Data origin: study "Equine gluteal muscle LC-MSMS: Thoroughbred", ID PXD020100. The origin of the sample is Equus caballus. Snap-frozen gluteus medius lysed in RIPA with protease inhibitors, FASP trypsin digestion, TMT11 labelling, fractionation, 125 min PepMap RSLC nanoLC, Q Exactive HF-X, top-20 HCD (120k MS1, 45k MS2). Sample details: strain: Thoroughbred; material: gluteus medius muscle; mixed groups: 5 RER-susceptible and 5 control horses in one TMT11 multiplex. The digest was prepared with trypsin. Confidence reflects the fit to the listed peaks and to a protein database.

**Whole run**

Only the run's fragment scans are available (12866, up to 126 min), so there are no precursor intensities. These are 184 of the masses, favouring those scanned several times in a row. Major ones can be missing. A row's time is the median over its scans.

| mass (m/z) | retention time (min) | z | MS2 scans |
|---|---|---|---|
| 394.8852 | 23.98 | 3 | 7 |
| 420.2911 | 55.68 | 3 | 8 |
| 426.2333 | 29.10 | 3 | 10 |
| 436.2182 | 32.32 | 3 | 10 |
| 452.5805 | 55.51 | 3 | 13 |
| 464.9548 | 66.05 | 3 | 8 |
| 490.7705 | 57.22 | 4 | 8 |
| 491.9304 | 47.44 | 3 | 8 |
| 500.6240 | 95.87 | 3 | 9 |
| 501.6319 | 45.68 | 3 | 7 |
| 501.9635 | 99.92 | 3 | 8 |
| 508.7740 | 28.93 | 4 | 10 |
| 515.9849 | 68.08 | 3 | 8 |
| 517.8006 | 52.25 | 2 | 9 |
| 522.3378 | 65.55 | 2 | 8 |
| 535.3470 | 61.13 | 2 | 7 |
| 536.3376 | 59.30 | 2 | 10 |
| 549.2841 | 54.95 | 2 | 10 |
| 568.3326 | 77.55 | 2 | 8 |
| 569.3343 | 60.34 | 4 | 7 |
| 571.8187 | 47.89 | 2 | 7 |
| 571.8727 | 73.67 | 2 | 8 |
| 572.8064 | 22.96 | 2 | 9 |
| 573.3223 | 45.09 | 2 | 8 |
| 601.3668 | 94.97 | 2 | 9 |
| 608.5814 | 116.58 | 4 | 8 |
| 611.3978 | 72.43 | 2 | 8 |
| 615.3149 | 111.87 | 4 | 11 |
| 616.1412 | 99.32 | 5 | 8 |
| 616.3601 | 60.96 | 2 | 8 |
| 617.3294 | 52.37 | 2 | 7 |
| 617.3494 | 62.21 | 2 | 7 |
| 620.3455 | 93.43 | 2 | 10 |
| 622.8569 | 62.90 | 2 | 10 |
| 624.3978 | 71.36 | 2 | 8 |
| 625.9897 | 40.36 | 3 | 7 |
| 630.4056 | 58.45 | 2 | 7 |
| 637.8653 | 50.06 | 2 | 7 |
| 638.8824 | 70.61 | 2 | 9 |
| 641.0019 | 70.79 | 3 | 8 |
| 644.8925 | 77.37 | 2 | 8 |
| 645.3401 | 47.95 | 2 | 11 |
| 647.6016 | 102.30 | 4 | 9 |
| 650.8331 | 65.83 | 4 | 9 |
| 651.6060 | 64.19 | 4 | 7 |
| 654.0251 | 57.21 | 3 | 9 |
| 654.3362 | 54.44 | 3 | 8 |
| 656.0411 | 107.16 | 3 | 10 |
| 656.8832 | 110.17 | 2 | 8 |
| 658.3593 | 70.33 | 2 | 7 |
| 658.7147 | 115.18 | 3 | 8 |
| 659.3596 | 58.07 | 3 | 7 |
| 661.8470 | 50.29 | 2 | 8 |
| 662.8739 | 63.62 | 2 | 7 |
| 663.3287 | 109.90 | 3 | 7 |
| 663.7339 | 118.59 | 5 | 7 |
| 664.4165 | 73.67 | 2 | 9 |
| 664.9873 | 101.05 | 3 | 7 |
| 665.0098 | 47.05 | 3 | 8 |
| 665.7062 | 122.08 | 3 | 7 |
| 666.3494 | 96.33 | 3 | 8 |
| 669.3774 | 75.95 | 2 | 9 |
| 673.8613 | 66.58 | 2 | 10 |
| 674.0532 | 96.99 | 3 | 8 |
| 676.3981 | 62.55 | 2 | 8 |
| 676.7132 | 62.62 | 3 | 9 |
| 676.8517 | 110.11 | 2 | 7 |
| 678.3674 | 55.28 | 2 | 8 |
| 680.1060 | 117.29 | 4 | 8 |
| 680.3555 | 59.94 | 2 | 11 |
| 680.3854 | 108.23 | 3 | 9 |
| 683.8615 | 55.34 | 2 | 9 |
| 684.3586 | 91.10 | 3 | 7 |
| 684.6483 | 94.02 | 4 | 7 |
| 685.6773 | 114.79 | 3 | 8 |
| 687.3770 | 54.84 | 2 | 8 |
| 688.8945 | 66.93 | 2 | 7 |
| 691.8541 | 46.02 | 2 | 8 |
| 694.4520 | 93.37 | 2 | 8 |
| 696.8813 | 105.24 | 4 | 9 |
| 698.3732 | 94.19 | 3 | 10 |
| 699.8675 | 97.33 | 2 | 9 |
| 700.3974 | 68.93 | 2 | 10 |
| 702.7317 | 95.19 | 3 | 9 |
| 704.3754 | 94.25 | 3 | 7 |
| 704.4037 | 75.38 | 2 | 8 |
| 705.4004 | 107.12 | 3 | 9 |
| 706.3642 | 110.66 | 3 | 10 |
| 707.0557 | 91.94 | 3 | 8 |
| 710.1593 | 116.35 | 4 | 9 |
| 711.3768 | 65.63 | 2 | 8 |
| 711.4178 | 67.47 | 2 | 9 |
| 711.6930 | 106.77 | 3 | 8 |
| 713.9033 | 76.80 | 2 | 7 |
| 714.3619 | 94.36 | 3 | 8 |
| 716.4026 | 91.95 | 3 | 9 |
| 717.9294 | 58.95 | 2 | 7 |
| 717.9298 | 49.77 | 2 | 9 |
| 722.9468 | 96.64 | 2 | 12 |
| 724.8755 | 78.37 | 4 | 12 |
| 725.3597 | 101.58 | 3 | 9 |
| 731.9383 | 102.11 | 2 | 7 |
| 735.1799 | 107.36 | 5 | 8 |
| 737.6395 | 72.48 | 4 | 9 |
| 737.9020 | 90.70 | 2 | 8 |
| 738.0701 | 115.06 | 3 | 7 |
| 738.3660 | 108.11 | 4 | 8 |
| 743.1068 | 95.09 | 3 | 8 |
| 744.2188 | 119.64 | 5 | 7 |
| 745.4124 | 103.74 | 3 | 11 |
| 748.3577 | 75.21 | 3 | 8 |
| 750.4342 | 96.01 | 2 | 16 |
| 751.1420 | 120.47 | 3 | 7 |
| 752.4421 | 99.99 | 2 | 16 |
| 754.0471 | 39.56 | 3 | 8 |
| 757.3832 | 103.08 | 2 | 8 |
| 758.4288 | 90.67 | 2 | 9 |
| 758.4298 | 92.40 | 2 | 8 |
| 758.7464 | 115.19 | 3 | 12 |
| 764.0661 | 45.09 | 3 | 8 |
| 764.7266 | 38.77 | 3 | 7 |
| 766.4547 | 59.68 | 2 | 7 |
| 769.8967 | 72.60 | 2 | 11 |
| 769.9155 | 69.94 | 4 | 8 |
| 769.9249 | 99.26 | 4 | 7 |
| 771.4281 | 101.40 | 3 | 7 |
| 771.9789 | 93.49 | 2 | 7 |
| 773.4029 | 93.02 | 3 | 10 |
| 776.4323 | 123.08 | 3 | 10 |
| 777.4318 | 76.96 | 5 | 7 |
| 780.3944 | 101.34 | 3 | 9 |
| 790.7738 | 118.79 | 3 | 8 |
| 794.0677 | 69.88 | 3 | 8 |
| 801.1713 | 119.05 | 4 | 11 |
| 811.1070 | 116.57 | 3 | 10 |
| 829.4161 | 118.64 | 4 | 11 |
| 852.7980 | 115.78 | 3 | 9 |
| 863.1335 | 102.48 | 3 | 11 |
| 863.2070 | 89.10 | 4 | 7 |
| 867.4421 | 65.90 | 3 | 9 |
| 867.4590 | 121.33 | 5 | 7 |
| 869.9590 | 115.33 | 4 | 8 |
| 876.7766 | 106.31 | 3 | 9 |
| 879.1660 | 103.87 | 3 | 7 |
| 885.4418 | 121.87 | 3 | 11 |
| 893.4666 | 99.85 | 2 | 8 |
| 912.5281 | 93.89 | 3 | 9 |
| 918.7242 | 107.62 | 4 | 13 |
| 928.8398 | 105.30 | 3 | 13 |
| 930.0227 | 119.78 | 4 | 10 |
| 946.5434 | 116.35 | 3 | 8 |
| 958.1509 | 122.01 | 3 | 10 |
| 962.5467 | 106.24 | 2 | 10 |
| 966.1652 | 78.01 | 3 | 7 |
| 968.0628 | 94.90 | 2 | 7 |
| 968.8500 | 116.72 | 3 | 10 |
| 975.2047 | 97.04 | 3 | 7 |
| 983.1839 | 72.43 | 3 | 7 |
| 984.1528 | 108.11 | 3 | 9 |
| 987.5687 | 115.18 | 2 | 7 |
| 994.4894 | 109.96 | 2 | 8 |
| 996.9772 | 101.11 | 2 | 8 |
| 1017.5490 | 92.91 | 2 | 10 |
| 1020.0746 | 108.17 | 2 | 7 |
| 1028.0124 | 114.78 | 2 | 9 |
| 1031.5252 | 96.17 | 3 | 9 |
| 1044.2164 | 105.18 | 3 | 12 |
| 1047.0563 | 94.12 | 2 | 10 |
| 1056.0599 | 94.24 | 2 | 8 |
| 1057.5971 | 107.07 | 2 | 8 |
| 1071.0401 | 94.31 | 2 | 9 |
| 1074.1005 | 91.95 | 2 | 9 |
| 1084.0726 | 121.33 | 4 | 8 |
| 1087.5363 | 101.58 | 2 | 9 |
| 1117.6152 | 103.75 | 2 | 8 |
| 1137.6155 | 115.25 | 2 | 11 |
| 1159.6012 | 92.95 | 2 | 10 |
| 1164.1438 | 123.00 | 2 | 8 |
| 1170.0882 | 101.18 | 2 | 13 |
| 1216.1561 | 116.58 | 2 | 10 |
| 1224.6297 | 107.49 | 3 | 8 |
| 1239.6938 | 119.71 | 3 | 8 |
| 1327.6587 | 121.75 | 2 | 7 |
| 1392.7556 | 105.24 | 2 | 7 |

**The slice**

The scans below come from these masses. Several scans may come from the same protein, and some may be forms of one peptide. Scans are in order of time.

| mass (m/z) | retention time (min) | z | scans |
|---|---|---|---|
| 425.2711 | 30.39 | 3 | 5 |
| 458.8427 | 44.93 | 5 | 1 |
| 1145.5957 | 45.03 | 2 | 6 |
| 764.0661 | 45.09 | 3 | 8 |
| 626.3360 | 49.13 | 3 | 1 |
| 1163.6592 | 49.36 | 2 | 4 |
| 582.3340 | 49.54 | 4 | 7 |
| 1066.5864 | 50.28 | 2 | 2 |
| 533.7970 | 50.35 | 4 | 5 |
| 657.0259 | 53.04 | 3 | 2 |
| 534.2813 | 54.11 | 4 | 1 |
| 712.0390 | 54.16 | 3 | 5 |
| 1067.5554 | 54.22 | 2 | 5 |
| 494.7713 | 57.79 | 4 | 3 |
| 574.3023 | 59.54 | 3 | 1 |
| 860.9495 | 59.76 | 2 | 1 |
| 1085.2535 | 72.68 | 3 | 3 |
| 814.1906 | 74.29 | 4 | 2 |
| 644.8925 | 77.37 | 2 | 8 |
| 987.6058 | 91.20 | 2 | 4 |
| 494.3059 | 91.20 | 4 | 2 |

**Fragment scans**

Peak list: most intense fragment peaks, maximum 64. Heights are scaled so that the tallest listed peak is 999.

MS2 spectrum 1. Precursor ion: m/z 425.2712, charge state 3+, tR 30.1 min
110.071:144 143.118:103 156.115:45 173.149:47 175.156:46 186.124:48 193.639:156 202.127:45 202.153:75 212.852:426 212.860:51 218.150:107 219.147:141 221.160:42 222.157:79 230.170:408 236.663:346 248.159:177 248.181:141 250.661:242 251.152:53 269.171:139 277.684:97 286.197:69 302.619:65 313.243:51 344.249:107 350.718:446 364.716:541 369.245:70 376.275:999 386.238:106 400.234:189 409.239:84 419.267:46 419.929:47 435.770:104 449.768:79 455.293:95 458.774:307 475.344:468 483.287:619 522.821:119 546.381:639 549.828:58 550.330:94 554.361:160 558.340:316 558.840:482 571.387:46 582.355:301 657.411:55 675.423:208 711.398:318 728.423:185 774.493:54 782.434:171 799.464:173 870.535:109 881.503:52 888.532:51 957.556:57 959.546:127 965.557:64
Leading candidate: (+229.16)-RNVEAVK(+229.16) (prob. 0.99)
Fragment assignments: b1^2+ (193.64) | cleaved tag (230.17) | b2^2+ (250.66) | b4^2+ (364.72) | y1 (376.28) | b5^2+ (400.23) | precursor-18^3+ (419.27) | y6-18^2+ (435.77) | b6^2+ (449.77) | y2 (475.34) | b2-17 (483.29) | y3 (546.38) | a3 (571.39) | b3-17 (582.36) | y4-18 (657.41) | y4 (675.42) | b4-17 (711.40) | b4 (728.42) | y5 (774.49) | b5-17 (782.43) | b5 (799.46) | b6-17 (881.50) | y6 (888.53)

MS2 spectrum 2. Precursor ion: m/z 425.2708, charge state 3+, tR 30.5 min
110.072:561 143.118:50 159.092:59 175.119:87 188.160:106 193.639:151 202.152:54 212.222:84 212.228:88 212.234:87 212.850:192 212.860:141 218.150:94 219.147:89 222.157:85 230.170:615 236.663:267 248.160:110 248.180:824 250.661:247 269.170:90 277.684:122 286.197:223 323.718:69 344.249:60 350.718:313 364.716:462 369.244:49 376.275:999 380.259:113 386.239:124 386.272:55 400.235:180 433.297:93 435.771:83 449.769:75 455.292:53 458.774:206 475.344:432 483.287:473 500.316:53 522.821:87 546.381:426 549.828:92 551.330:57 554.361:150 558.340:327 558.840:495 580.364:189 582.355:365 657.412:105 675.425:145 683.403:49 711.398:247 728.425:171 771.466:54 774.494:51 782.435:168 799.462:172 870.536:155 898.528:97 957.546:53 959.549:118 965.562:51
The same precursor as scan 1 and at about the same time. Shared peaks include scan 1's b5, b5^2+, b6^2+, y1, y2, y3, y4 and y5.
Leading candidate: (+229.16)-RNVEAVK(+229.16) (prob. 0.99)
Fragment assignments: b1^2+ (193.64) | cleaved tag (230.17) | b2^2+ (250.66) | b4^2+ (364.72) | y1 (376.28) | b1 (386.27) | b5^2+ (400.24) | b6^2+ (449.77) | y2 (475.34) | b2-17 (483.29) | b2 (500.32) | y3 (546.38) | b3-17 (582.36) | y4-18 (657.41) | y4 (675.43) | b4-17 (711.40) | b4 (728.43) | a5 (771.47) | y5 (774.49) | b5-17 (782.44) | b5 (799.46) | a6 (870.54) | b6 (898.53)

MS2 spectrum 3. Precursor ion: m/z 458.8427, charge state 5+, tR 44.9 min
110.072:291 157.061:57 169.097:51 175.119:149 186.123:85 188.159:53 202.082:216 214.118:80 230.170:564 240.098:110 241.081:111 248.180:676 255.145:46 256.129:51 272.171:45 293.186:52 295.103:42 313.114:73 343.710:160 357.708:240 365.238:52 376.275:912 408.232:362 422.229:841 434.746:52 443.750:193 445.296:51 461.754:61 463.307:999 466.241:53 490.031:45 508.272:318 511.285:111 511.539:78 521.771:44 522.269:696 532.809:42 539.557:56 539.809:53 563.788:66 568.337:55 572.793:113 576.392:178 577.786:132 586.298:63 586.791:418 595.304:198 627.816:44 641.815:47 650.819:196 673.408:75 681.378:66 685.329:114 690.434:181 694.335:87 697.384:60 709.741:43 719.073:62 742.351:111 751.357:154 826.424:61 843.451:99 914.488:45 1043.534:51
Leading candidate: (+229.16)-RQAEEAEEQSNVNLSK(+229.16) (prob. 0.99)
Fragment assignments: internal NV-28 (186.12) | internal SN (202.08) | internal NV (214.12) | cleaved tag (230.17) | b3^2+ (293.19) | b4^2+ (357.71) | y1 (376.28) | b5^2+ (422.23) | y2-18 (445.30) | y2 (463.31) | b7^2+ (522.27) | b3-17 (568.34) | y3 (576.39) | b8-18^2+ (577.79) | b8^2+ (586.79) | b9-18^2+ (641.82) | b9^2+ (650.82) | y4-17 (673.41) | b10-18^2+ (685.33) | y4 (690.43) | b10^2+ (694.34) | b4-17 (697.38) | b11-18^2+ (742.35) | b11^2+ (751.36) | b5-17 (826.42) | b5 (843.45) | b6 (914.49) | b7 (1043.53)

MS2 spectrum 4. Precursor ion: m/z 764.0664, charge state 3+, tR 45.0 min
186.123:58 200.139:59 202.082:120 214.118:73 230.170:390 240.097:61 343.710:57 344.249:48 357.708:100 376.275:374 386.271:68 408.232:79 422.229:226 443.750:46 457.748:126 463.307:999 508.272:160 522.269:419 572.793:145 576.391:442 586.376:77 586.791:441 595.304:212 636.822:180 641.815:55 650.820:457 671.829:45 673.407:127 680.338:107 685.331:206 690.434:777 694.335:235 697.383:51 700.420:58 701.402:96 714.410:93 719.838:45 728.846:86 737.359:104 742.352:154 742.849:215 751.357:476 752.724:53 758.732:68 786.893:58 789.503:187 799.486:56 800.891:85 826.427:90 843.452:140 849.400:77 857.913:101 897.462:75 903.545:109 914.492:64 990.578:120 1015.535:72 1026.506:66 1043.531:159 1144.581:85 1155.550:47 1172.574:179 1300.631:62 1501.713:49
The same neutral mass as scan 3, in a different charge state and at about the same time. Recurring here: that scan's b8^2+, b9^2+, b10^2+, b11^2+, y1, y2, y3 and y4.
Leading candidate: (+229.16)-RQAEEAEEQSNVNLSK(+229.16) (prob. 0.99)
Fragment assignments: internal NV-28 (186.12) | internal SN (202.08) | internal NV (214.12) | cleaved tag (230.17) | b4^2+ (357.71) | y1 (376.28) | b1 (386.27) | b5^2+ (422.23) | b6^2+ (457.75) | y2 (463.31) | b7^2+ (522.27) | y3 (576.39) | b8^2+ (586.79) | b9-18^2+ (641.82) | b9^2+ (650.82) | y4-17 (673.41) | b10-18^2+ (685.33) | y4 (690.43) | b10^2+ (694.34) | b4-17 (697.38) | b4 (714.41) | b11-18^2+ (742.35) | b11-17^2+ (742.85) | b11^2+ (751.36) | y5 (789.50) | b12^2+ (800.89) | b5-17 (826.43) | b5 (843.45) | b13-17^2+ (849.40) | b13^2+ (857.91) | b6-17 (897.46) | y6 (903.55) | b6 (914.49) | y7 (990.58) | a7 (1015.54) | b7-17 (1026.51) | b7 (1043.53) | a8 (1144.58) | b8-17 (1155.55) | b8 (1172.57) | b9 (1300.63) | b11 (1501.71)

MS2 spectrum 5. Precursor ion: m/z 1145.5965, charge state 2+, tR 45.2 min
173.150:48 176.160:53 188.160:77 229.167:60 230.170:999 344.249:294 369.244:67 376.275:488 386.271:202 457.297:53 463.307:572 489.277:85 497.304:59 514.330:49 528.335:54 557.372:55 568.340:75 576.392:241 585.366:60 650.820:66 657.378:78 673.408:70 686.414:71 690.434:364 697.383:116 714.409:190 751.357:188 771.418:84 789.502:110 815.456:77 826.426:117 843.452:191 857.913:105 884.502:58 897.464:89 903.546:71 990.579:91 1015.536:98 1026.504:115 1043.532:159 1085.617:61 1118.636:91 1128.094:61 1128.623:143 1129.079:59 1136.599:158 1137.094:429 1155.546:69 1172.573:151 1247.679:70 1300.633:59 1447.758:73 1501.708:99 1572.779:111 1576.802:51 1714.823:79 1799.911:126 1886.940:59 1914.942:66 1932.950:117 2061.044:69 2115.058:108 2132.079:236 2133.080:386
The same neutral mass as scan 4, in a different charge state and at about the same time. The peaks in common include scan 4's b13^2+, y1, y2, y3, y4, y5, y6 and y7.
Leading candidate: (+229.16)-RQAEEAEEQSNVNLSK(+229.16) (prob. 0.99)
Fragment assignments: cleaved tag (230.17) | y1 (376.28) | b1 (386.27) | y2 (463.31) | b2-17 (497.30) | b2 (514.33) | a3 (557.37) | b3-17 (568.34) | y3 (576.39) | b3 (585.37) | b9^2+ (650.82) | y4-17 (673.41) | a4 (686.41) | y4 (690.43) | b4-17 (697.38) | b4 (714.41) | b11^2+ (751.36) | y5 (789.50) | a5 (815.46) | b5-17 (826.43) | b5 (843.45) | b13^2+ (857.91) | b6-17 (897.46) | y6 (903.55) | y7 (990.58) | a7 (1015.54) | b7-17 (1026.50) | b7 (1043.53) | y8 (1118.64) | precursor-18^2+ (1136.60) | precursor-17^2+ (1137.09) | b8-17 (1155.55) | b8 (1172.57) | y9 (1247.68) | b9 (1300.63) | y11 (1447.76) | b11 (1501.71) | y12 (1576.80) | b13 (1714.82) | y15-18 (1886.94) | b15 (1914.94)

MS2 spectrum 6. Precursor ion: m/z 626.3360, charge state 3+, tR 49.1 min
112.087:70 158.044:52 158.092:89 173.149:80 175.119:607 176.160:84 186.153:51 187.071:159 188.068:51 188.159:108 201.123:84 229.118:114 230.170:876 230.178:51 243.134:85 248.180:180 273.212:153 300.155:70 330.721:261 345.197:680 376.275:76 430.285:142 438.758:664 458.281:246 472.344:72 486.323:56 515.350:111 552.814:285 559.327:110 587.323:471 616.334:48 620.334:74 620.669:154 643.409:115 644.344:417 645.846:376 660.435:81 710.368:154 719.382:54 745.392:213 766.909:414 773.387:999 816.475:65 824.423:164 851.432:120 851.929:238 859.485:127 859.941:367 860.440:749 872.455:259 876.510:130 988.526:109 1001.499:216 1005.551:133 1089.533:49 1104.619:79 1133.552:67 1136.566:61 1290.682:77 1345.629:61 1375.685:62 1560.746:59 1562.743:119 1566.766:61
Leading candidate: (+229.16)-DLEGEVESEQK(+229.16)R (prob. 0.99)
Fragment assignments: R-17 immonium (112.09) | y1-17 (158.09) | y1 (175.12) | internal EG (187.07) | internal EV-28 (201.12) | internal EV (229.12) | cleaved tag (230.17) | internal LE (243.13) | internal LEG (300.16) | y3^2+ (330.72) | b1 (345.20) | a2 (430.29) | y5^2+ (438.76) | b2 (458.28) | internal QK(+229.16) (486.32) | y2-17 (515.35) | y7^2+ (552.81) | a3 (559.33) | b3 (587.32) | precursor-18^3+ (620.33) | precursor-17^3+ (620.67) | y3-17 (643.41) | b4 (644.34) | y9^2+ (645.85) | y3 (660.44) | y10^2+ (710.37) | a5 (745.39) | y11^2+ (766.91) | b5 (773.39) | y5-17 (859.49) | b6 (872.46) | y5 (876.51) | y6-17 (988.53) | b7 (1001.50) | y6 (1005.55) | y7 (1104.62) | y9 (1290.68) | b10 (1345.63)

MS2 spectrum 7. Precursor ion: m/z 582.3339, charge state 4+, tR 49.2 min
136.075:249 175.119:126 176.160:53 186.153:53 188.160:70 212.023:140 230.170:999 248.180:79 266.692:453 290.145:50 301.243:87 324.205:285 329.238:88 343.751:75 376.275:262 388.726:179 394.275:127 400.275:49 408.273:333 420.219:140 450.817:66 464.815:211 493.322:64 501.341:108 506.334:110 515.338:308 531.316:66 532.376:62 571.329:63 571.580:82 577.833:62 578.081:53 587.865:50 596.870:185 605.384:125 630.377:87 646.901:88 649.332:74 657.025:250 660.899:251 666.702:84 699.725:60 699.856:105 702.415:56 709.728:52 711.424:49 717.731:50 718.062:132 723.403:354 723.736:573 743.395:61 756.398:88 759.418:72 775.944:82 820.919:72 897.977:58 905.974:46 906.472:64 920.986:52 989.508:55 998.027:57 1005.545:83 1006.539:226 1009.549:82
Leading candidate: (+229.16)-VK(+229.16)ELTYQTEEDRK(+229.16) (prob. 0.99)
Fragment assignments: Y immonium (136.08) | cleaved tag (230.17) | y2^2+ (266.69) | a1 (301.24) | y3^2+ (324.21) | b1 (329.24) | b2^2+ (343.75) | y1 (376.28) | y4^2+ (388.73) | b3^2+ (408.27) | b4^2+ (464.82) | b5-18^2+ (506.33) | b5^2+ (515.34) | y2 (532.38) | precursor-18^4+ (577.83) | precursor-17^4+ (578.08) | b6-18^2+ (587.87) | b6^2+ (596.87) | y3-17 (630.38) | y8^2+ (649.33) | b7^2+ (660.90) | y12^3+ (666.70) | y9^2+ (699.86) | b8-18^2+ (702.42) | b8^2+ (711.42) | y10^2+ (756.40) | y4-17 (759.42) | b9^2+ (775.94) | y11^2+ (820.92) | b11^2+ (897.98) | y6-17 (989.51) | y6 (1006.54)

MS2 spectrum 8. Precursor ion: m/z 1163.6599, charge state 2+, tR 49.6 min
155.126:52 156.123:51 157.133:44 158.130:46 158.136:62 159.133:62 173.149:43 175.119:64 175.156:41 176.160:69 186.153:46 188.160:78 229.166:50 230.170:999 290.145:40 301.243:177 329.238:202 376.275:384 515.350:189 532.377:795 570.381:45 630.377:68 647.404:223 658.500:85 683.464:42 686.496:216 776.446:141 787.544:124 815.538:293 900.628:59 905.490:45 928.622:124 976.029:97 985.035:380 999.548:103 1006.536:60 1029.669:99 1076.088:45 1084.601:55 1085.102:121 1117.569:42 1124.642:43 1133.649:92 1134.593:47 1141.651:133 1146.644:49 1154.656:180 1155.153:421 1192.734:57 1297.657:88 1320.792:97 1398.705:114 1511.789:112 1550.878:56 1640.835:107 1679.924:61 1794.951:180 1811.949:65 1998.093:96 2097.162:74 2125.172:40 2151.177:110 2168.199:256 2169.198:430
Same neutral mass as scan 7, in a different charge state and at about the same time. The peaks in common include that scan's b1, y1, y2 and y6.
Leading candidate: (+229.16)-VK(+229.16)ELTYQTEEDRK(+229.16) (prob. 0.99)
Fragment assignments: cleaved tag (230.17) | a1 (301.24) | b1 (329.24) | y1 (376.28) | y2-17 (515.35) | y2 (532.38) | y3-17 (630.38) | y3 (647.40) | a2 (658.50) | b2 (686.50) | y4 (776.45) | a3 (787.54) | b3 (815.54) | a4 (900.63) | y5 (905.49) | b4 (928.62) | b12^2+ (976.03) | y12^2+ (999.55) | y6 (1006.54) | b5 (1029.67) | y7-17 (1117.57) | y7 (1134.59) | precursor-18^2+ (1154.66) | precursor-17^2+ (1155.15) | b6 (1192.73) | y8 (1297.66) | b7 (1320.79) | y9 (1398.71) | y10 (1511.79) | b9 (1550.88) | y11 (1640.84) | b10 (1679.92) | b11 (1794.95) | y12 (1998.09)

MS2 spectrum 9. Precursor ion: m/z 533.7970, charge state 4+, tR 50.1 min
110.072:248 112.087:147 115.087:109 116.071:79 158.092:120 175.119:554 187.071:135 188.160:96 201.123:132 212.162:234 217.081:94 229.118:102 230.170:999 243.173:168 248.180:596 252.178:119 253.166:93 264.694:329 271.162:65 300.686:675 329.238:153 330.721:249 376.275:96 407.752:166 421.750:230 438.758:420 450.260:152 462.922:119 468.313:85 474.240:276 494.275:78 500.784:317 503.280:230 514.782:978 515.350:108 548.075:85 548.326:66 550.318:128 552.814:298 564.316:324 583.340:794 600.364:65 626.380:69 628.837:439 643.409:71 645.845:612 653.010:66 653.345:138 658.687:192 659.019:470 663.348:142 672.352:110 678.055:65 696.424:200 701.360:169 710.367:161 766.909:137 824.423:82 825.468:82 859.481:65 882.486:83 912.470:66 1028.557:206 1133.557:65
Compared with scan 6, this peptide measures about 255.17 Da heavier. Recurring here: that scan's y1, y3^2+, y5^2+, y7^2+, y9^2+, y10^2+ and y11^2+. Moved by the same mass: that scan's b1 to 600.36 (b3 here), b5 to 1028.56 (b7 here).
Leading candidate: (+229.16)-VRDLEGEVESEQK(+229.16)R (prob. 0.99)
Fragment assignments: R-17 immonium (112.09) | y1-17 (158.09) | y1 (175.12) | internal EG (187.07) | internal DL-28 (201.12) | internal ES (217.08) | internal DL (229.12) | cleaved tag (230.17) | b2^2+ (243.17) | b3^2+ (300.69) | b1 (329.24) | y3^2+ (330.72) | b5^2+ (421.75) | y5^2+ (438.76) | b6^2+ (450.26) | b2-17 (468.31) | y6-18^2+ (494.28) | y6^2+ (503.28) | b7^2+ (514.78) | y2-17 (515.35) | y7^2+ (552.81) | b8^2+ (564.32) | b3-17 (583.34) | b3 (600.36) | b9^2+ (628.84) | y3-17 (643.41) | y9^2+ (645.85) | b10-18^2+ (663.35) | b10^2+ (672.35) | b4-17 (696.42) | y10-18^2+ (701.36) | y10^2+ (710.37) | y11^2+ (766.91) | y12^2+ (824.42) | b5-17 (825.47) | y5-17 (859.48) | b6-17 (882.49) | b7 (1028.56)

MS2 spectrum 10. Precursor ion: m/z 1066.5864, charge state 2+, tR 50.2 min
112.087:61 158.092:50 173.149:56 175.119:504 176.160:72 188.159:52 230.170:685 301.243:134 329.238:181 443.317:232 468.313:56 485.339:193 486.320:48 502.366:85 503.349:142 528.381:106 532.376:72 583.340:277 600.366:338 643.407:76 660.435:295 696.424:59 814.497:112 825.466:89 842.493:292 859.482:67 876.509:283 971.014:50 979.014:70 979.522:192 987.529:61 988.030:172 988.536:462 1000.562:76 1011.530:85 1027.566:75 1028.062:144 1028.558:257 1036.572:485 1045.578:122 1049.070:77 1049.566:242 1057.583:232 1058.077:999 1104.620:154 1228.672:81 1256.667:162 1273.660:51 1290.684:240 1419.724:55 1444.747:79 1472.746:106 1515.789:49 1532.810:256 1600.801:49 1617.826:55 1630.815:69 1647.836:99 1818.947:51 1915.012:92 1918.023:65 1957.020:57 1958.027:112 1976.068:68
The same neutral mass as scan 9, at another charge and at about the same time. Recurring here: scan 9's b1, b3, b7 and y1.
Leading candidate: (+229.16)-VRDLEGEVESEQK(+229.16)R (prob. 0.99)
Fragment assignments: R-17 immonium (112.09) | y1-17 (158.09) | y1 (175.12) | cleaved tag (230.17) | a1 (301.24) | b1 (329.24) | b2-17 (468.31) | b2 (485.34) | internal QK(+229.16) (486.32) | y2 (532.38) | b3-17 (583.34) | b3 (600.37) | y3-17 (643.41) | y3 (660.44) | b4-17 (696.42) | a5 (814.50) | b5-17 (825.47) | b5 (842.49) | y5-17 (859.48) | y5 (876.51) | b13-17^2+ (971.01) | a7 (1000.56) | b7-17 (1011.53) | b7 (1028.56) | precursor-18^2+ (1057.58) | precursor-17^2+ (1058.08) | y7 (1104.62) | a9 (1228.67) | b9 (1256.67) | y9-17 (1273.66) | y9 (1290.68) | y10 (1419.72) | a11 (1444.75) | b11 (1472.75) | y11-17 (1515.79) | y11 (1532.81) | b12 (1600.80) | y12-17 (1630.82) | y12 (1647.84)

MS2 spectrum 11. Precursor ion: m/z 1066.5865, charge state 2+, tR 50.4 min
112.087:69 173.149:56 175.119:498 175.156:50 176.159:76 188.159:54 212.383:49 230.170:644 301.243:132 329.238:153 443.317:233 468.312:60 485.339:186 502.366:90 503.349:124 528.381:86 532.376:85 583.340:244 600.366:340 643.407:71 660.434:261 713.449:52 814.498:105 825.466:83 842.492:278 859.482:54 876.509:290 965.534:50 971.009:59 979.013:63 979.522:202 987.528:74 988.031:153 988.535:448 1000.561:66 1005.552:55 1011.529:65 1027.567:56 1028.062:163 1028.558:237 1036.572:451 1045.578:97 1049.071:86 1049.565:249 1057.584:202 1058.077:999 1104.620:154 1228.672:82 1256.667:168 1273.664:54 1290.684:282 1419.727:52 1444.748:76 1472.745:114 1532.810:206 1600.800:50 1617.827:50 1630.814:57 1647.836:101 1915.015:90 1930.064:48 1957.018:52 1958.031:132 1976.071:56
Same precursor as scan 10 and at about the same time. Shared peaks include that scan's y2, y3, y5, y7, y9, y10, y11 and y12.
Leading candidate: (+229.16)-VRDLEGEVESEQK(+229.16)R (prob. 0.99)
Fragment assignments: R-17 immonium (112.09) | y1 (175.12) | cleaved tag (230.17) | a1 (301.24) | b1 (329.24) | b2-17 (468.31) | b2 (485.34) | y2 (532.38) | b3-17 (583.34) | b3 (600.37) | y3-17 (643.41) | y3 (660.43) | b4 (713.45) | a5 (814.50) | b5-17 (825.47) | b5 (842.49) | y5-17 (859.48) | y5 (876.51) | a7 (1000.56) | y6 (1005.55) | b7-17 (1011.53) | b7 (1028.56) | precursor-18^2+ (1057.58) | precursor-17^2+ (1058.08) | y7 (1104.62) | a9 (1228.67) | b9 (1256.67) | y9-17 (1273.66) | y9 (1290.68) | y10 (1419.73) | a11 (1444.75) | b11 (1472.75) | y11 (1532.81) | b12 (1600.80) | y12-17 (1630.81) | y12 (1647.84)

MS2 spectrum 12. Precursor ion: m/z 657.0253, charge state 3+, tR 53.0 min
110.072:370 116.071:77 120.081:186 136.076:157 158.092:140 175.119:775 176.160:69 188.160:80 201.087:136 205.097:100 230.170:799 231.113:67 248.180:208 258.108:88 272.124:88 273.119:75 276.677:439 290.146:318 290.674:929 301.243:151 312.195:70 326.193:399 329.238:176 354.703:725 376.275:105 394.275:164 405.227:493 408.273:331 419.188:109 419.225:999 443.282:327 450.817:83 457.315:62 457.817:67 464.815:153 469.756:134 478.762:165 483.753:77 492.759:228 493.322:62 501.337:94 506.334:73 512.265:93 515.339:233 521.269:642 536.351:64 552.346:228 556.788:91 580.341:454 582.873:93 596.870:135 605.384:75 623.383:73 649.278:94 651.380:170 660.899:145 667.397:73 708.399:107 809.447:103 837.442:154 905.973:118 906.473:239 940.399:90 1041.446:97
Against scan 8, this peptide measures about 357.25 Da lighter. The peaks in common include that scan's b1. Shifted by that mass: that scan's y2 to 175.12 (y1 here), y3 to 290.15 (y2 here), y4 to 419.19 (y3 here), y6 to 649.28 (y5 here), y8 to 940.40 (y7 here).
Leading candidate: (+229.16)-VK(+229.16)ELTYQTEEDR (prob. 0.99)
Fragment assignments: Y immonium (136.08) | y1-17 (158.09) | y1 (175.12) | cleaved tag (230.17) | y2-17 (273.12) | y2 (290.15) | a1 (301.24) | b1 (329.24) | b3^2+ (408.27) | y3 (419.19) | b4^2+ (464.82) | b5-18^2+ (506.33) | b5^2+ (515.34) | b6^2+ (596.87) | y5 (649.28) | b7^2+ (660.90) | y7 (940.40) | y8 (1041.45)

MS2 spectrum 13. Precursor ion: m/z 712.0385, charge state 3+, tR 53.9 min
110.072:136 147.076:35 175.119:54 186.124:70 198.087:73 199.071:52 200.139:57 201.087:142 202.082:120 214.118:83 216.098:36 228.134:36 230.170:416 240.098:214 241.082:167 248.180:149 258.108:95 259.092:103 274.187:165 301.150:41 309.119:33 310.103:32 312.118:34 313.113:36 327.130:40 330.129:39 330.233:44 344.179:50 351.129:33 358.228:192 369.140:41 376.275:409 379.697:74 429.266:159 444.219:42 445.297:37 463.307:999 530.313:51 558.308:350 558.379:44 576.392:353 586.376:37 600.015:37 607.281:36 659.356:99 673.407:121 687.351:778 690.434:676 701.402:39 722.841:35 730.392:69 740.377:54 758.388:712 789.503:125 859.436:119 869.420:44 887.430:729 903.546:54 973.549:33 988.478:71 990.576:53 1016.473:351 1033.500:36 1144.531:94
Compared with scan 3, the neutral mass is about 156.08 Da lighter. Shared peaks include that scan's y1, y2, y3 and y4. Moved by the same mass: scan 3's b6 to 758.39 (b5 here), b7 to 887.43 (b6 here).
Leading candidate: (+229.16)-QAEEAEEQSNVNLSK(+229.16) (prob. 0.99)
Fragment assignments: internal NV-28 (186.12) | internal QS-18 (198.09) | internal NL-28 (200.14) | internal AE (201.09) | internal SN (202.08) | internal NV (214.12) | internal QS (216.10) | internal NL (228.13) | cleaved tag (230.17) | internal EQ-18 (240.10) | internal EE-18 (241.08) | internal EQ (258.11) | internal EE (259.09) | internal SNV (301.15) | internal AEE-18 (312.12) | internal AEE (330.13) | a1 (330.23) | b1 (358.23) | y1 (376.28) | b2 (429.27) | y2-18 (445.30) | y2 (463.31) | a3 (530.31) | b3 (558.31) | y3-18 (558.38) | y3 (576.39) | a4 (659.36) | y4-17 (673.41) | b4 (687.35) | y4 (690.43) | a5 (730.39) | b5-18 (740.38) | b5 (758.39) | y5 (789.50) | a6 (859.44) | b6-18 (869.42) | b6 (887.43) | y6 (903.55) | y7-17 (973.55) | a7 (988.48) | y7 (990.58) | b7 (1016.47) | b8 (1144.53)

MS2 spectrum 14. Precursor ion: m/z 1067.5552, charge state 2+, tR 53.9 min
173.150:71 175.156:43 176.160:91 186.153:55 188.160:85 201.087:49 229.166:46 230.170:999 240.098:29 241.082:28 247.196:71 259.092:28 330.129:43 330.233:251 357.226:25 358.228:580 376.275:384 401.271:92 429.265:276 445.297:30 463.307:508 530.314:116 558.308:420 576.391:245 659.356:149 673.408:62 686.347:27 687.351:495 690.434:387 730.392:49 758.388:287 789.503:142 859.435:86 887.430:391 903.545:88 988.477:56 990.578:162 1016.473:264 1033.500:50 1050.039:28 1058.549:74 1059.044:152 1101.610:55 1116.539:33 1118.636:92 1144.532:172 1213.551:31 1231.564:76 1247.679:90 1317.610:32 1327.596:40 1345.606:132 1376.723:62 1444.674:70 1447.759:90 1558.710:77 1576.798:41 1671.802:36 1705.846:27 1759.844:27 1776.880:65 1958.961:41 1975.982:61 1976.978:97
Same neutral mass as scan 13, in a different charge state and at about the same time. Shared peaks include scan 13's b8, y1, y2, y3, y4, y5, y6 and y7.
Leading candidate: (+229.16)-QAEEAEEQSNVNLSK(+229.16) (prob. 0.99)
Fragment assignments: internal AE (201.09) | cleaved tag (230.17) | internal EE-18 (241.08) | internal EE (259.09) | internal AEE (330.13) | a1 (330.23) | b1 (358.23) | y1 (376.28) | a2 (401.27) | b2 (429.27) | y2-18 (445.30) | y2 (463.31) | a3 (530.31) | b3 (558.31) | y3 (576.39) | a4 (659.36) | y4-17 (673.41) | b4 (687.35) | y4 (690.43) | a5 (730.39) | b5 (758.39) | y5 (789.50) | a6 (859.44) | b6 (887.43) | y6 (903.55) | a7 (988.48) | y7 (990.58) | b7 (1016.47) | precursor-18^2+ (1058.55) | precursor-17^2+ (1059.04) | y8-17 (1101.61) | a8 (1116.54) | y8 (1118.64) | b8 (1144.53) | b9-18 (1213.55) | b9 (1231.56) | y9 (1247.68) | a10 (1317.61) | b10-18 (1327.60) | b10 (1345.61) | y10 (1376.72) | b11 (1444.67) | y11 (1447.76) | b12 (1558.71) | y12 (1576.80) | b13 (1671.80) | y13 (1705.85) | y14-17 (1759.84) | y14 (1776.88)

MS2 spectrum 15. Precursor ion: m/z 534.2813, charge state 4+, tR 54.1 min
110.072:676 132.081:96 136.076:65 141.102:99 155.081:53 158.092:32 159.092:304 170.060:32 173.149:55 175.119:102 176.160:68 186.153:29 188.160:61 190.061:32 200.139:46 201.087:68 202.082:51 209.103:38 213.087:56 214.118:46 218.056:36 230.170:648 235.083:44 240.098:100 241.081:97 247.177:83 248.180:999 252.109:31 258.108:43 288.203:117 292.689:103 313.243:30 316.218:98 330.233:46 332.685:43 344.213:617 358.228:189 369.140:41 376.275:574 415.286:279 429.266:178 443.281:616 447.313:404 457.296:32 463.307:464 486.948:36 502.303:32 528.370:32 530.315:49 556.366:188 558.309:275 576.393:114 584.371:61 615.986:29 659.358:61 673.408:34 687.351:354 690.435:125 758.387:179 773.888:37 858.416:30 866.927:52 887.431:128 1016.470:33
Same neutral mass as scan 14, at another charge and at about the same time. Shared peaks include that scan's b4, b5, b6, b7, y1, y2, y3 and y4.
Leading candidate: (+229.16)-QAEEAEEQSNVNLSK(+229.16) (prob. 0.99)
Fragment assignments: cleaved tag (230.17) | a1 (330.23) | b1 (358.23) | y1 (376.28) | b2 (429.27) | y2 (463.31) | a3 (530.32) | b3 (558.31) | y3 (576.39) | a4 (659.36) | y4-17 (673.41) | b4 (687.35) | y4 (690.44) | b5 (758.39) | b6 (887.43) | b7 (1016.47)

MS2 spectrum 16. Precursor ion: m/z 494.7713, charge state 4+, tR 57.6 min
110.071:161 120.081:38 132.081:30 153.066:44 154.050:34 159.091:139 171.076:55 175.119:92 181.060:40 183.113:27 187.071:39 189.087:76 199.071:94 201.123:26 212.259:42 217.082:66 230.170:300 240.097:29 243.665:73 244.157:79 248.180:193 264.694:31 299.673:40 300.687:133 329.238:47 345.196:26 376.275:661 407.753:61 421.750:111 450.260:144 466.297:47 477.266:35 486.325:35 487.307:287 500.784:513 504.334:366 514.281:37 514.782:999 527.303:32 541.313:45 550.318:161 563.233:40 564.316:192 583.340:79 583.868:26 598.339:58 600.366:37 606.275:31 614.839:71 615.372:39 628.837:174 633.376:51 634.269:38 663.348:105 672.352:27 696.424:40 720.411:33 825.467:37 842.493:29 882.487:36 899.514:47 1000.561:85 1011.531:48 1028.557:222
Compared with scan 10, this peptide measures about 156.10 Da lighter. Shared peaks include scan 10's b1, b3, b5 and b7. Moved by the same mass: scan 10's y2 to 376.28 (y1 here), y3 to 504.33 (y2 here), y5 to 720.41 (y4 here).
Leading candidate: (+229.16)-VRDLEGEVESEQK(+229.16) (prob. 0.99)
Fragment assignments: internal EG (187.07) | internal ES-28 (189.09) | internal ES-18 (199.07) | internal ES (217.08) | cleaved tag (230.17) | y2-17^2+ (244.16) | b3^2+ (300.69) | b1 (329.24) | y1 (376.28) | b5^2+ (421.75) | b6^2+ (450.26) | y2-18 (486.33) | y2-17 (487.31) | y2 (504.33) | b7^2+ (514.78) | b8^2+ (564.32) | b3-17 (583.34) | b3 (600.37) | y3-18 (615.37) | b9^2+ (628.84) | y3 (633.38) | b10-18^2+ (663.35) | b10^2+ (672.35) | b4-17 (696.42) | y4 (720.41) | b5-17 (825.47) | b5 (842.49) | b6-17 (882.49) | b6 (899.51) | a7 (1000.56) | b7-17 (1011.53) | b7 (1028.56)

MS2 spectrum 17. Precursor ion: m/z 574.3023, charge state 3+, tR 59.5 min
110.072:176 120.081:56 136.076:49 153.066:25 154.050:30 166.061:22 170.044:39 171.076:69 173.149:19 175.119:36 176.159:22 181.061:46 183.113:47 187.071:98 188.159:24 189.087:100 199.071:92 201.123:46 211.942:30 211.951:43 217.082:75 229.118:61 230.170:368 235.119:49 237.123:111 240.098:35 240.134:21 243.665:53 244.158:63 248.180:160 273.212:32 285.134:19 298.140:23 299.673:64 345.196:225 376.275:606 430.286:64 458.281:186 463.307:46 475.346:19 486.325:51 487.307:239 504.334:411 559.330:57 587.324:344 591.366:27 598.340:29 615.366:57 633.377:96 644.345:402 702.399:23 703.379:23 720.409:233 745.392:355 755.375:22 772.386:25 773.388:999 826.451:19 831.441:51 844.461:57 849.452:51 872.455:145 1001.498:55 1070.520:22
Against scan 6, the neutral mass is about 156.10 Da lighter. Recurring here: scan 6's b1, b2, b3, b4, b5, b6 and b7. Moved by the same mass: that scan's y3 to 504.33 (y2 here), y5 to 720.41 (y4 here), y6 to 849.45 (y5 here).
Leading candidate: (+229.16)-DLEGEVESEQK(+229.16) (prob. 0.99)
Fragment assignments: internal EG (187.07) | internal ES-28 (189.09) | internal ES-18 (199.07) | internal EV-28 (201.12) | internal ES (217.08) | internal EV (229.12) | cleaved tag (230.17) | y2-17^2+ (244.16) | b1 (345.20) | y1 (376.28) | a2 (430.29) | b2 (458.28) | y2-18 (486.33) | y2-17 (487.31) | y2 (504.33) | a3 (559.33) | b3 (587.32) | y3-18 (615.37) | y3 (633.38) | b4 (644.35) | y4-18 (702.40) | y4-17 (703.38) | y4 (720.41) | a5 (745.39) | b5-18 (755.38) | b5 (773.39) | y5-18 (831.44) | a6 (844.46) | y5 (849.45) | b6 (872.46) | b7 (1001.50) | b8-18 (1070.52)

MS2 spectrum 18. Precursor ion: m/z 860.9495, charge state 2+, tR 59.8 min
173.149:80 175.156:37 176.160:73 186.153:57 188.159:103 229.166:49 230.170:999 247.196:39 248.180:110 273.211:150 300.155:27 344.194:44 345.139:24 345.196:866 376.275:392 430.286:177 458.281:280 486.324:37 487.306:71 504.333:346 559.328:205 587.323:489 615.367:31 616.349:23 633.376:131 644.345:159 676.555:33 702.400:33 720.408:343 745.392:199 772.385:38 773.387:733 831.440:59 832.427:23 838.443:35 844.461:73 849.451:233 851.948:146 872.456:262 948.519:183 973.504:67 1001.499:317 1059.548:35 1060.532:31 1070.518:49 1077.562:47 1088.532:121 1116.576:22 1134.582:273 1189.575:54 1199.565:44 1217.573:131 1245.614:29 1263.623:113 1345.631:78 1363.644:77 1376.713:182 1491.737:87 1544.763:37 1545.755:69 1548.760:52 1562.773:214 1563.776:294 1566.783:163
The same neutral mass as scan 17, in a different charge state and at about the same time. Shared peaks include scan 17's b5, b6, b7, y1, y2, y3, y4 and y5.
Leading candidate: (+229.16)-DLEGEVESEQK(+229.16) (prob. 0.99)
Fragment assignments: cleaved tag (230.17) | internal LEG (300.16) | internal SEQ (345.14) | b1 (345.20) | y1 (376.28) | a2 (430.29) | b2 (458.28) | y2-18 (486.32) | y2-17 (487.31) | y2 (504.33) | a3 (559.33) | b3 (587.32) | y3-18 (615.37) | y3-17 (616.35) | y3 (633.38) | b4 (644.35) | y4-18 (702.40) | y4 (720.41) | a5 (745.39) | b5 (773.39) | y5-18 (831.44) | y5-17 (832.43) | a6 (844.46) | y5 (849.45) | precursor-18^2+ (851.95) | b6 (872.46) | y6 (948.52) | a7 (973.50) | b7 (1001.50) | y7-18 (1059.55) | y7-17 (1060.53) | b8-18 (1070.52) | y7 (1077.56) | b8 (1088.53) | y8-18 (1116.58) | y8 (1134.58) | a9 (1189.58) | b9-18 (1199.57) | b9 (1217.57) | y9-18 (1245.61) | y9 (1263.62) | b10 (1345.63) | y10 (1376.71)

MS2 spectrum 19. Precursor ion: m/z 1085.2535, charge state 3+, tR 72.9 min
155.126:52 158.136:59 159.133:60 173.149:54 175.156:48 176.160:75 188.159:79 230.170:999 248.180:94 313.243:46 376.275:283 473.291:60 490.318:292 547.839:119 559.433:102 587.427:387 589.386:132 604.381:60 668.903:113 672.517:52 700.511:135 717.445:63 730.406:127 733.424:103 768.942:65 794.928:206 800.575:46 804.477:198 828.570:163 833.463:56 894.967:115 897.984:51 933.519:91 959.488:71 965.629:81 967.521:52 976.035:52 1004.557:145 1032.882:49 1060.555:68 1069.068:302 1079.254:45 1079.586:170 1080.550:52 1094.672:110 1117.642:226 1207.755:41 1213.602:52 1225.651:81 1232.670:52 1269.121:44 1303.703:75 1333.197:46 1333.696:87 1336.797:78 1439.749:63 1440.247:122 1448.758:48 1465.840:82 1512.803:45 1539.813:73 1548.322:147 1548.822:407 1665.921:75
Leading candidate: (+229.16)-K(+229.16)LQHELEEAEERADIAESQVNK(+229.16) (prob. 0.50); alternatively (+229.16)-K(+229.16)IQHELEEAEERADIAESQVNK(+229.16) (prob. 0.50)
Fragment assignments (top candidate): cleaved tag (230.17) | y1 (376.28) | y2-17 (473.29) | y2 (490.32) | b5^2+ (547.84) | a1 (559.43) | b1 (587.43) | y3 (589.39) | b6^2+ (604.38) | b7^2+ (668.90) | a2 (672.52) | b2 (700.51) | y4 (717.45) | y11^2+ (730.41) | b8^2+ (733.42) | b9^2+ (768.94) | y12^2+ (794.93) | a3 (800.58) | y5 (804.48) | b3 (828.57) | b10^2+ (833.46) | y14^2+ (894.97) | b11^2+ (897.98) | y6 (933.52) | y15^2+ (959.49) | b4 (965.63) | b12-17^2+ (967.52) | b12^2+ (976.04) | y7 (1004.56) | b14-17^2+ (1060.56) | b14^2+ (1069.07) | precursor-18^3+ (1079.25) | precursor-17^3+ (1079.59) | y17^2+ (1080.55) | b5 (1094.67) | y8 (1117.64) | b6 (1207.76) | y19^2+ (1213.60) | b17^2+ (1225.65) | y9 (1232.67) | y20-17^2+ (1269.12) | y10 (1303.70) | b19^2+ (1333.20) | b19^2+ isotope (1333.70) | b7 (1336.80) | b21^2+ (1439.75) | b21^2+ isotope (1440.25) | b8 (1465.84) | b10 (1665.92)

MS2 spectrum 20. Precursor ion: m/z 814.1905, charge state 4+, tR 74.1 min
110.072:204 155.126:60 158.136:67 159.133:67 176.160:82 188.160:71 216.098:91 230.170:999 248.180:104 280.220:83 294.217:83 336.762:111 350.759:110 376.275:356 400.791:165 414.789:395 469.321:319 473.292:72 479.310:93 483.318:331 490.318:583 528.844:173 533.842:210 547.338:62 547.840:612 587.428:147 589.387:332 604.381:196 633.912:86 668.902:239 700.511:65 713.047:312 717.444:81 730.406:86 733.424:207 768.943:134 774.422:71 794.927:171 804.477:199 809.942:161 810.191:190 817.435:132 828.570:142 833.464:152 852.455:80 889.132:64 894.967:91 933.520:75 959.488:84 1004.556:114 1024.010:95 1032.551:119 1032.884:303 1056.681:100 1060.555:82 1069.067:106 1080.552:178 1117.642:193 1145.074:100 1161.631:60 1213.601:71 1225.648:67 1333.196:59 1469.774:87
Leading candidate: (+229.16)-K(+229.16)LQHELEEAEERADIAESQVNK(+229.16) (prob. 0.50); alternatively (+229.16)-K(+229.16)IQHELEEAEERADIAESQVNK(+229.16) (prob. 0.50)
Fragment assignments (top candidate): H immonium (110.07) | internal SQ (216.10) | cleaved tag (230.17) | b1^2+ (294.22) | b2^2+ (350.76) | y1 (376.28) | b3^2+ (414.79) | y2-17 (473.29) | b4^2+ (483.32) | y2 (490.32) | b5^2+ (547.84) | b1 (587.43) | y3 (589.39) | b6^2+ (604.38) | b7^2+ (668.90) | b2 (700.51) | b14^3+ (713.05) | y4 (717.44) | y11^2+ (730.41) | b8^2+ (733.42) | b9^2+ (768.94) | b16^3+ (774.42) | y12^2+ (794.93) | y5 (804.48) | precursor-17^4+ (809.94) | precursor-17^4+ isotope (810.19) | b17^3+ (817.44) | b3 (828.57) | b10^2+ (833.46) | b19^3+ (889.13) | y14^2+ (894.97) | y6 (933.52) | y15^2+ (959.49) | y7 (1004.56) | y16^2+ (1024.01) | b14-17^2+ (1060.56) | b14^2+ (1069.07) | y17^2+ (1080.55) | y8 (1117.64) | y18^2+ (1145.07) | y19^2+ (1213.60) | b17^2+ (1225.65) | b19^2+ (1333.20)

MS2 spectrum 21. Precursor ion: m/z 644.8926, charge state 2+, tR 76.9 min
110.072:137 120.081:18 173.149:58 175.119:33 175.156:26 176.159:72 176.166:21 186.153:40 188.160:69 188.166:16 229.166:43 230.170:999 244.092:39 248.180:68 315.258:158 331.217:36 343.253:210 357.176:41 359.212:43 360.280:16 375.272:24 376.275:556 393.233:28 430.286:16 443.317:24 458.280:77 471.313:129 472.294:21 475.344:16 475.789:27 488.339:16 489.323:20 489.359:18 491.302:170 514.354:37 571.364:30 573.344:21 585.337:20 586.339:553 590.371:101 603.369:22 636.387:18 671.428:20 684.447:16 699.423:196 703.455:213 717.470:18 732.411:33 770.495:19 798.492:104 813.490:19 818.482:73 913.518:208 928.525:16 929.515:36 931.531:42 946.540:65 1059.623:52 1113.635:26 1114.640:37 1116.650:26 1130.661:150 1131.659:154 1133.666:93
Leading candidate: (+229.16)-LQDLVDK(+229.16) (prob. 0.99)
Fragment assignments: cleaved tag (230.17) | internal QD (244.09) | a1 (315.26) | b1 (343.25) | internal QDL (357.18) | y1 (376.28) | a2 (443.32) | b2 (471.31) | y2 (491.30) | y3-17 (573.34) | b3 (586.34) | y3 (590.37) | precursor-17^2+ (636.39) | a4 (671.43) | b4 (699.42) | y4 (703.46) | a5 (770.50) | b5 (798.49) | y5 (818.48) | b6 (913.52) | y6-18 (928.53) | y6-17 (929.52) | y6 (946.54)

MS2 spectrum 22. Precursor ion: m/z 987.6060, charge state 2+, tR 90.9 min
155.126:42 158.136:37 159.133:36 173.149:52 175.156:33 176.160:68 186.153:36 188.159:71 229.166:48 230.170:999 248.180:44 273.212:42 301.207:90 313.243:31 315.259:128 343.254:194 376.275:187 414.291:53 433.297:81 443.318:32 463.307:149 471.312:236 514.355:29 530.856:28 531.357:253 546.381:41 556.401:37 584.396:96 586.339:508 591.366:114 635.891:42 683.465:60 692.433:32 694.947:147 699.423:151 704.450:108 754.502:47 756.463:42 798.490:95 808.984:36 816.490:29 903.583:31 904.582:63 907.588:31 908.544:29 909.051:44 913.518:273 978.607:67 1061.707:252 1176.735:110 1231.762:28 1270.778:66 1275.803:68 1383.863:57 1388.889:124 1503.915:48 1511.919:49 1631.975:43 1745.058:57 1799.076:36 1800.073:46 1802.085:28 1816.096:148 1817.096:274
Against scan 21, the neutral mass is about 685.43 Da heavier. Shared peaks include that scan's b1, b2, b3, b4, b5, b6 and y1. Moved by the same mass: that scan's y2 to 1176.74 (y6 here), y3 to 1275.80 (y7 here), y4 to 1388.89 (y8 here), y5 to 1503.92 (y9 here), y6 to 1631.98 (y10 here).
Leading candidate: (+229.16)-LQDLVDK(+229.16)LQSK(+229.16) (prob. 0.99)
Fragment assignments: cleaved tag (230.17) | a1 (315.26) | b1 (343.25) | y1 (376.28) | a2 (443.32) | y2 (463.31) | b2 (471.31) | y5^2+ (531.36) | b3 (586.34) | y3 (591.37) | b7^2+ (635.89) | b8^2+ (692.43) | y8^2+ (694.95) | b4 (699.42) | y4 (704.45) | b9^2+ (756.46) | b5 (798.49) | y10^2+ (816.49) | b6 (913.52) | precursor-18^2+ (978.61) | y5 (1061.71) | y6 (1176.74) | b7 (1270.78) | y7 (1275.80) | b8 (1383.86) | y8 (1388.89) | y9 (1503.92) | b9 (1511.92) | y10 (1631.98)
Probably mixed in: (+229.16)-ALGIVAATGVNTEIGK(+229.16), 2+, precursor 986.59. Ions: b2 (414.29) | y2 (433.30) | y3 (546.38) | b4 (584.40) | b5 (683.47) | b6 (754.50)

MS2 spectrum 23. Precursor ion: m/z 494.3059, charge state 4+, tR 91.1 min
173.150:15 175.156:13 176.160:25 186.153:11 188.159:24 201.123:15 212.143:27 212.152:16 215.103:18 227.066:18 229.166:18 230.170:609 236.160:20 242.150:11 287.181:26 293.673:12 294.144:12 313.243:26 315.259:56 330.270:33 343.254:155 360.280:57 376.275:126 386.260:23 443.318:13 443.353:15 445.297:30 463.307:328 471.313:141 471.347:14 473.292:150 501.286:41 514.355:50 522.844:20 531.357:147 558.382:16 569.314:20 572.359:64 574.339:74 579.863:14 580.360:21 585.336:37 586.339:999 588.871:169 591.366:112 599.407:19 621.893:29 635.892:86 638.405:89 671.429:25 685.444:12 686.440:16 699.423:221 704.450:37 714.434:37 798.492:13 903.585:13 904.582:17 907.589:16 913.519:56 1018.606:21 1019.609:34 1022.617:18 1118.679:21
Same neutral mass as scan 22, at another charge and at about the same time. Recurring here: scan 22's b5, b6, b7^2+, y1, y2, y3, y4 and y5^2+.
Leading candidate: (+229.16)-LQDLVDK(+229.16)LQSK(+229.16) (prob. 0.99)
Fragment assignments: internal VD (215.10) | cleaved tag (230.17) | internal LQ (242.15) | y3-18^2+ (287.18) | a1 (315.26) | b1 (343.25) | y1 (376.28) | a2 (443.32) | internal K(+229.16)L-28 (443.35) | y2-18 (445.30) | y2 (463.31) | b2 (471.31) | internal K(+229.16)L (471.35) | internal DK(+229.16) (473.29) | y5-17^2+ (522.84) | y5^2+ (531.36) | b3-17 (569.31) | internal VDK(+229.16) (572.36) | y3-17 (574.34) | y6-18^2+ (579.86) | y6-17^2+ (580.36) | b3 (586.34) | y6^2+ (588.87) | y3 (591.37) | internal K(+229.16)LQ (599.41) | b7^2+ (635.89) | y7^2+ (638.41) | a4 (671.43) | internal LVDK(+229.16) (685.44) | y4-18 (686.44) | b4 (699.42) | y4 (704.45) | internal DK(+229.16)LQ (714.43) | b5 (798.49) | b6 (913.52)

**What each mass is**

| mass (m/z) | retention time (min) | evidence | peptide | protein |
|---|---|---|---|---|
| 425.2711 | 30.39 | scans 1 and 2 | (+229.16)-RNVEAVK(+229.16) | MYH1 |
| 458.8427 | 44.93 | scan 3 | (+229.16)-RQAEEAEEQSNVNLSK(+229.16) | MYH1 |
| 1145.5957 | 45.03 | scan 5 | (+229.16)-RQAEEAEEQSNVNLSK(+229.16) | MYH1 |
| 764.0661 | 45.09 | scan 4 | (+229.16)-RQAEEAEEQSNVNLSK(+229.16) | MYH1 |
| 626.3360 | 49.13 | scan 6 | (+229.16)-DLEGEVESEQK(+229.16)R | MYH1 |
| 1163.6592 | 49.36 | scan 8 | (+229.16)-VK(+229.16)ELTYQTEEDRK(+229.16) | MYH1 (or a close relative) |
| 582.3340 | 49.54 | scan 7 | (+229.16)-VK(+229.16)ELTYQTEEDRK(+229.16) | MYH1 (or a close relative) |
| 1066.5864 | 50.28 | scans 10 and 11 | (+229.16)-VRDLEGEVESEQK(+229.16)R | MYH1 |
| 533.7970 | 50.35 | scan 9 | (+229.16)-VRDLEGEVESEQK(+229.16)R | MYH1 |
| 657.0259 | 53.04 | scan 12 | (+229.16)-VK(+229.16)ELTYQTEEDR | MYH1 (or a close relative) |
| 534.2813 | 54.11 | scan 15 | (+229.16)-QAEEAEEQSNVNLSK(+229.16) | MYH1 |
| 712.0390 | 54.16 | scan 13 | (+229.16)-QAEEAEEQSNVNLSK(+229.16) | MYH1 |
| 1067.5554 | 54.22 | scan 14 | (+229.16)-QAEEAEEQSNVNLSK(+229.16) | MYH1 |
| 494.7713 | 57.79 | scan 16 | (+229.16)-VRDLEGEVESEQK(+229.16) | MYH1 |
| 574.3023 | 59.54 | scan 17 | (+229.16)-DLEGEVESEQK(+229.16) | MYH1 |
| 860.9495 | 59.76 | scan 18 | (+229.16)-DLEGEVESEQK(+229.16) | MYH1 |
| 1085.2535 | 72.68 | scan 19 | (+229.16)-K(+229.16)LQHELEEAEERADIAESQVNK(+229.16) (I or L uncertain) | MYH1 (or a close relative) |
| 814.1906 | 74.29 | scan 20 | (+229.16)-K(+229.16)LQHELEEAEERADIAESQVNK(+229.16) (I or L uncertain) | MYH1 (or a close relative) |
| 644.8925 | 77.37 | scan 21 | (+229.16)-LQDLVDK(+229.16) | MYH1 (or a close relative) |
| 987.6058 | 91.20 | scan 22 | (+229.16)-LQDLVDK(+229.16)LQSK(+229.16) | MYH1 |
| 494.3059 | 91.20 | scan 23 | (+229.16)-LQDLVDK(+229.16)LQSK(+229.16) | MYH1 |

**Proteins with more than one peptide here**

- Scans 1, 2, 3, 4, 5, 6, 7, 8, 9, 10, 11, 12, 13, 14, 15, 16, 17, 18, 19, 20, 21, 22 and 23: 12 peptides of Myosin-1 (MYH1, Q8MJV0). These scans cover residues 1822-1841, 1850-1862, 1867-1877, 1883-1898 and 1901-1922 of its 1938 residues. 4 of the peptides could also come from a close relative.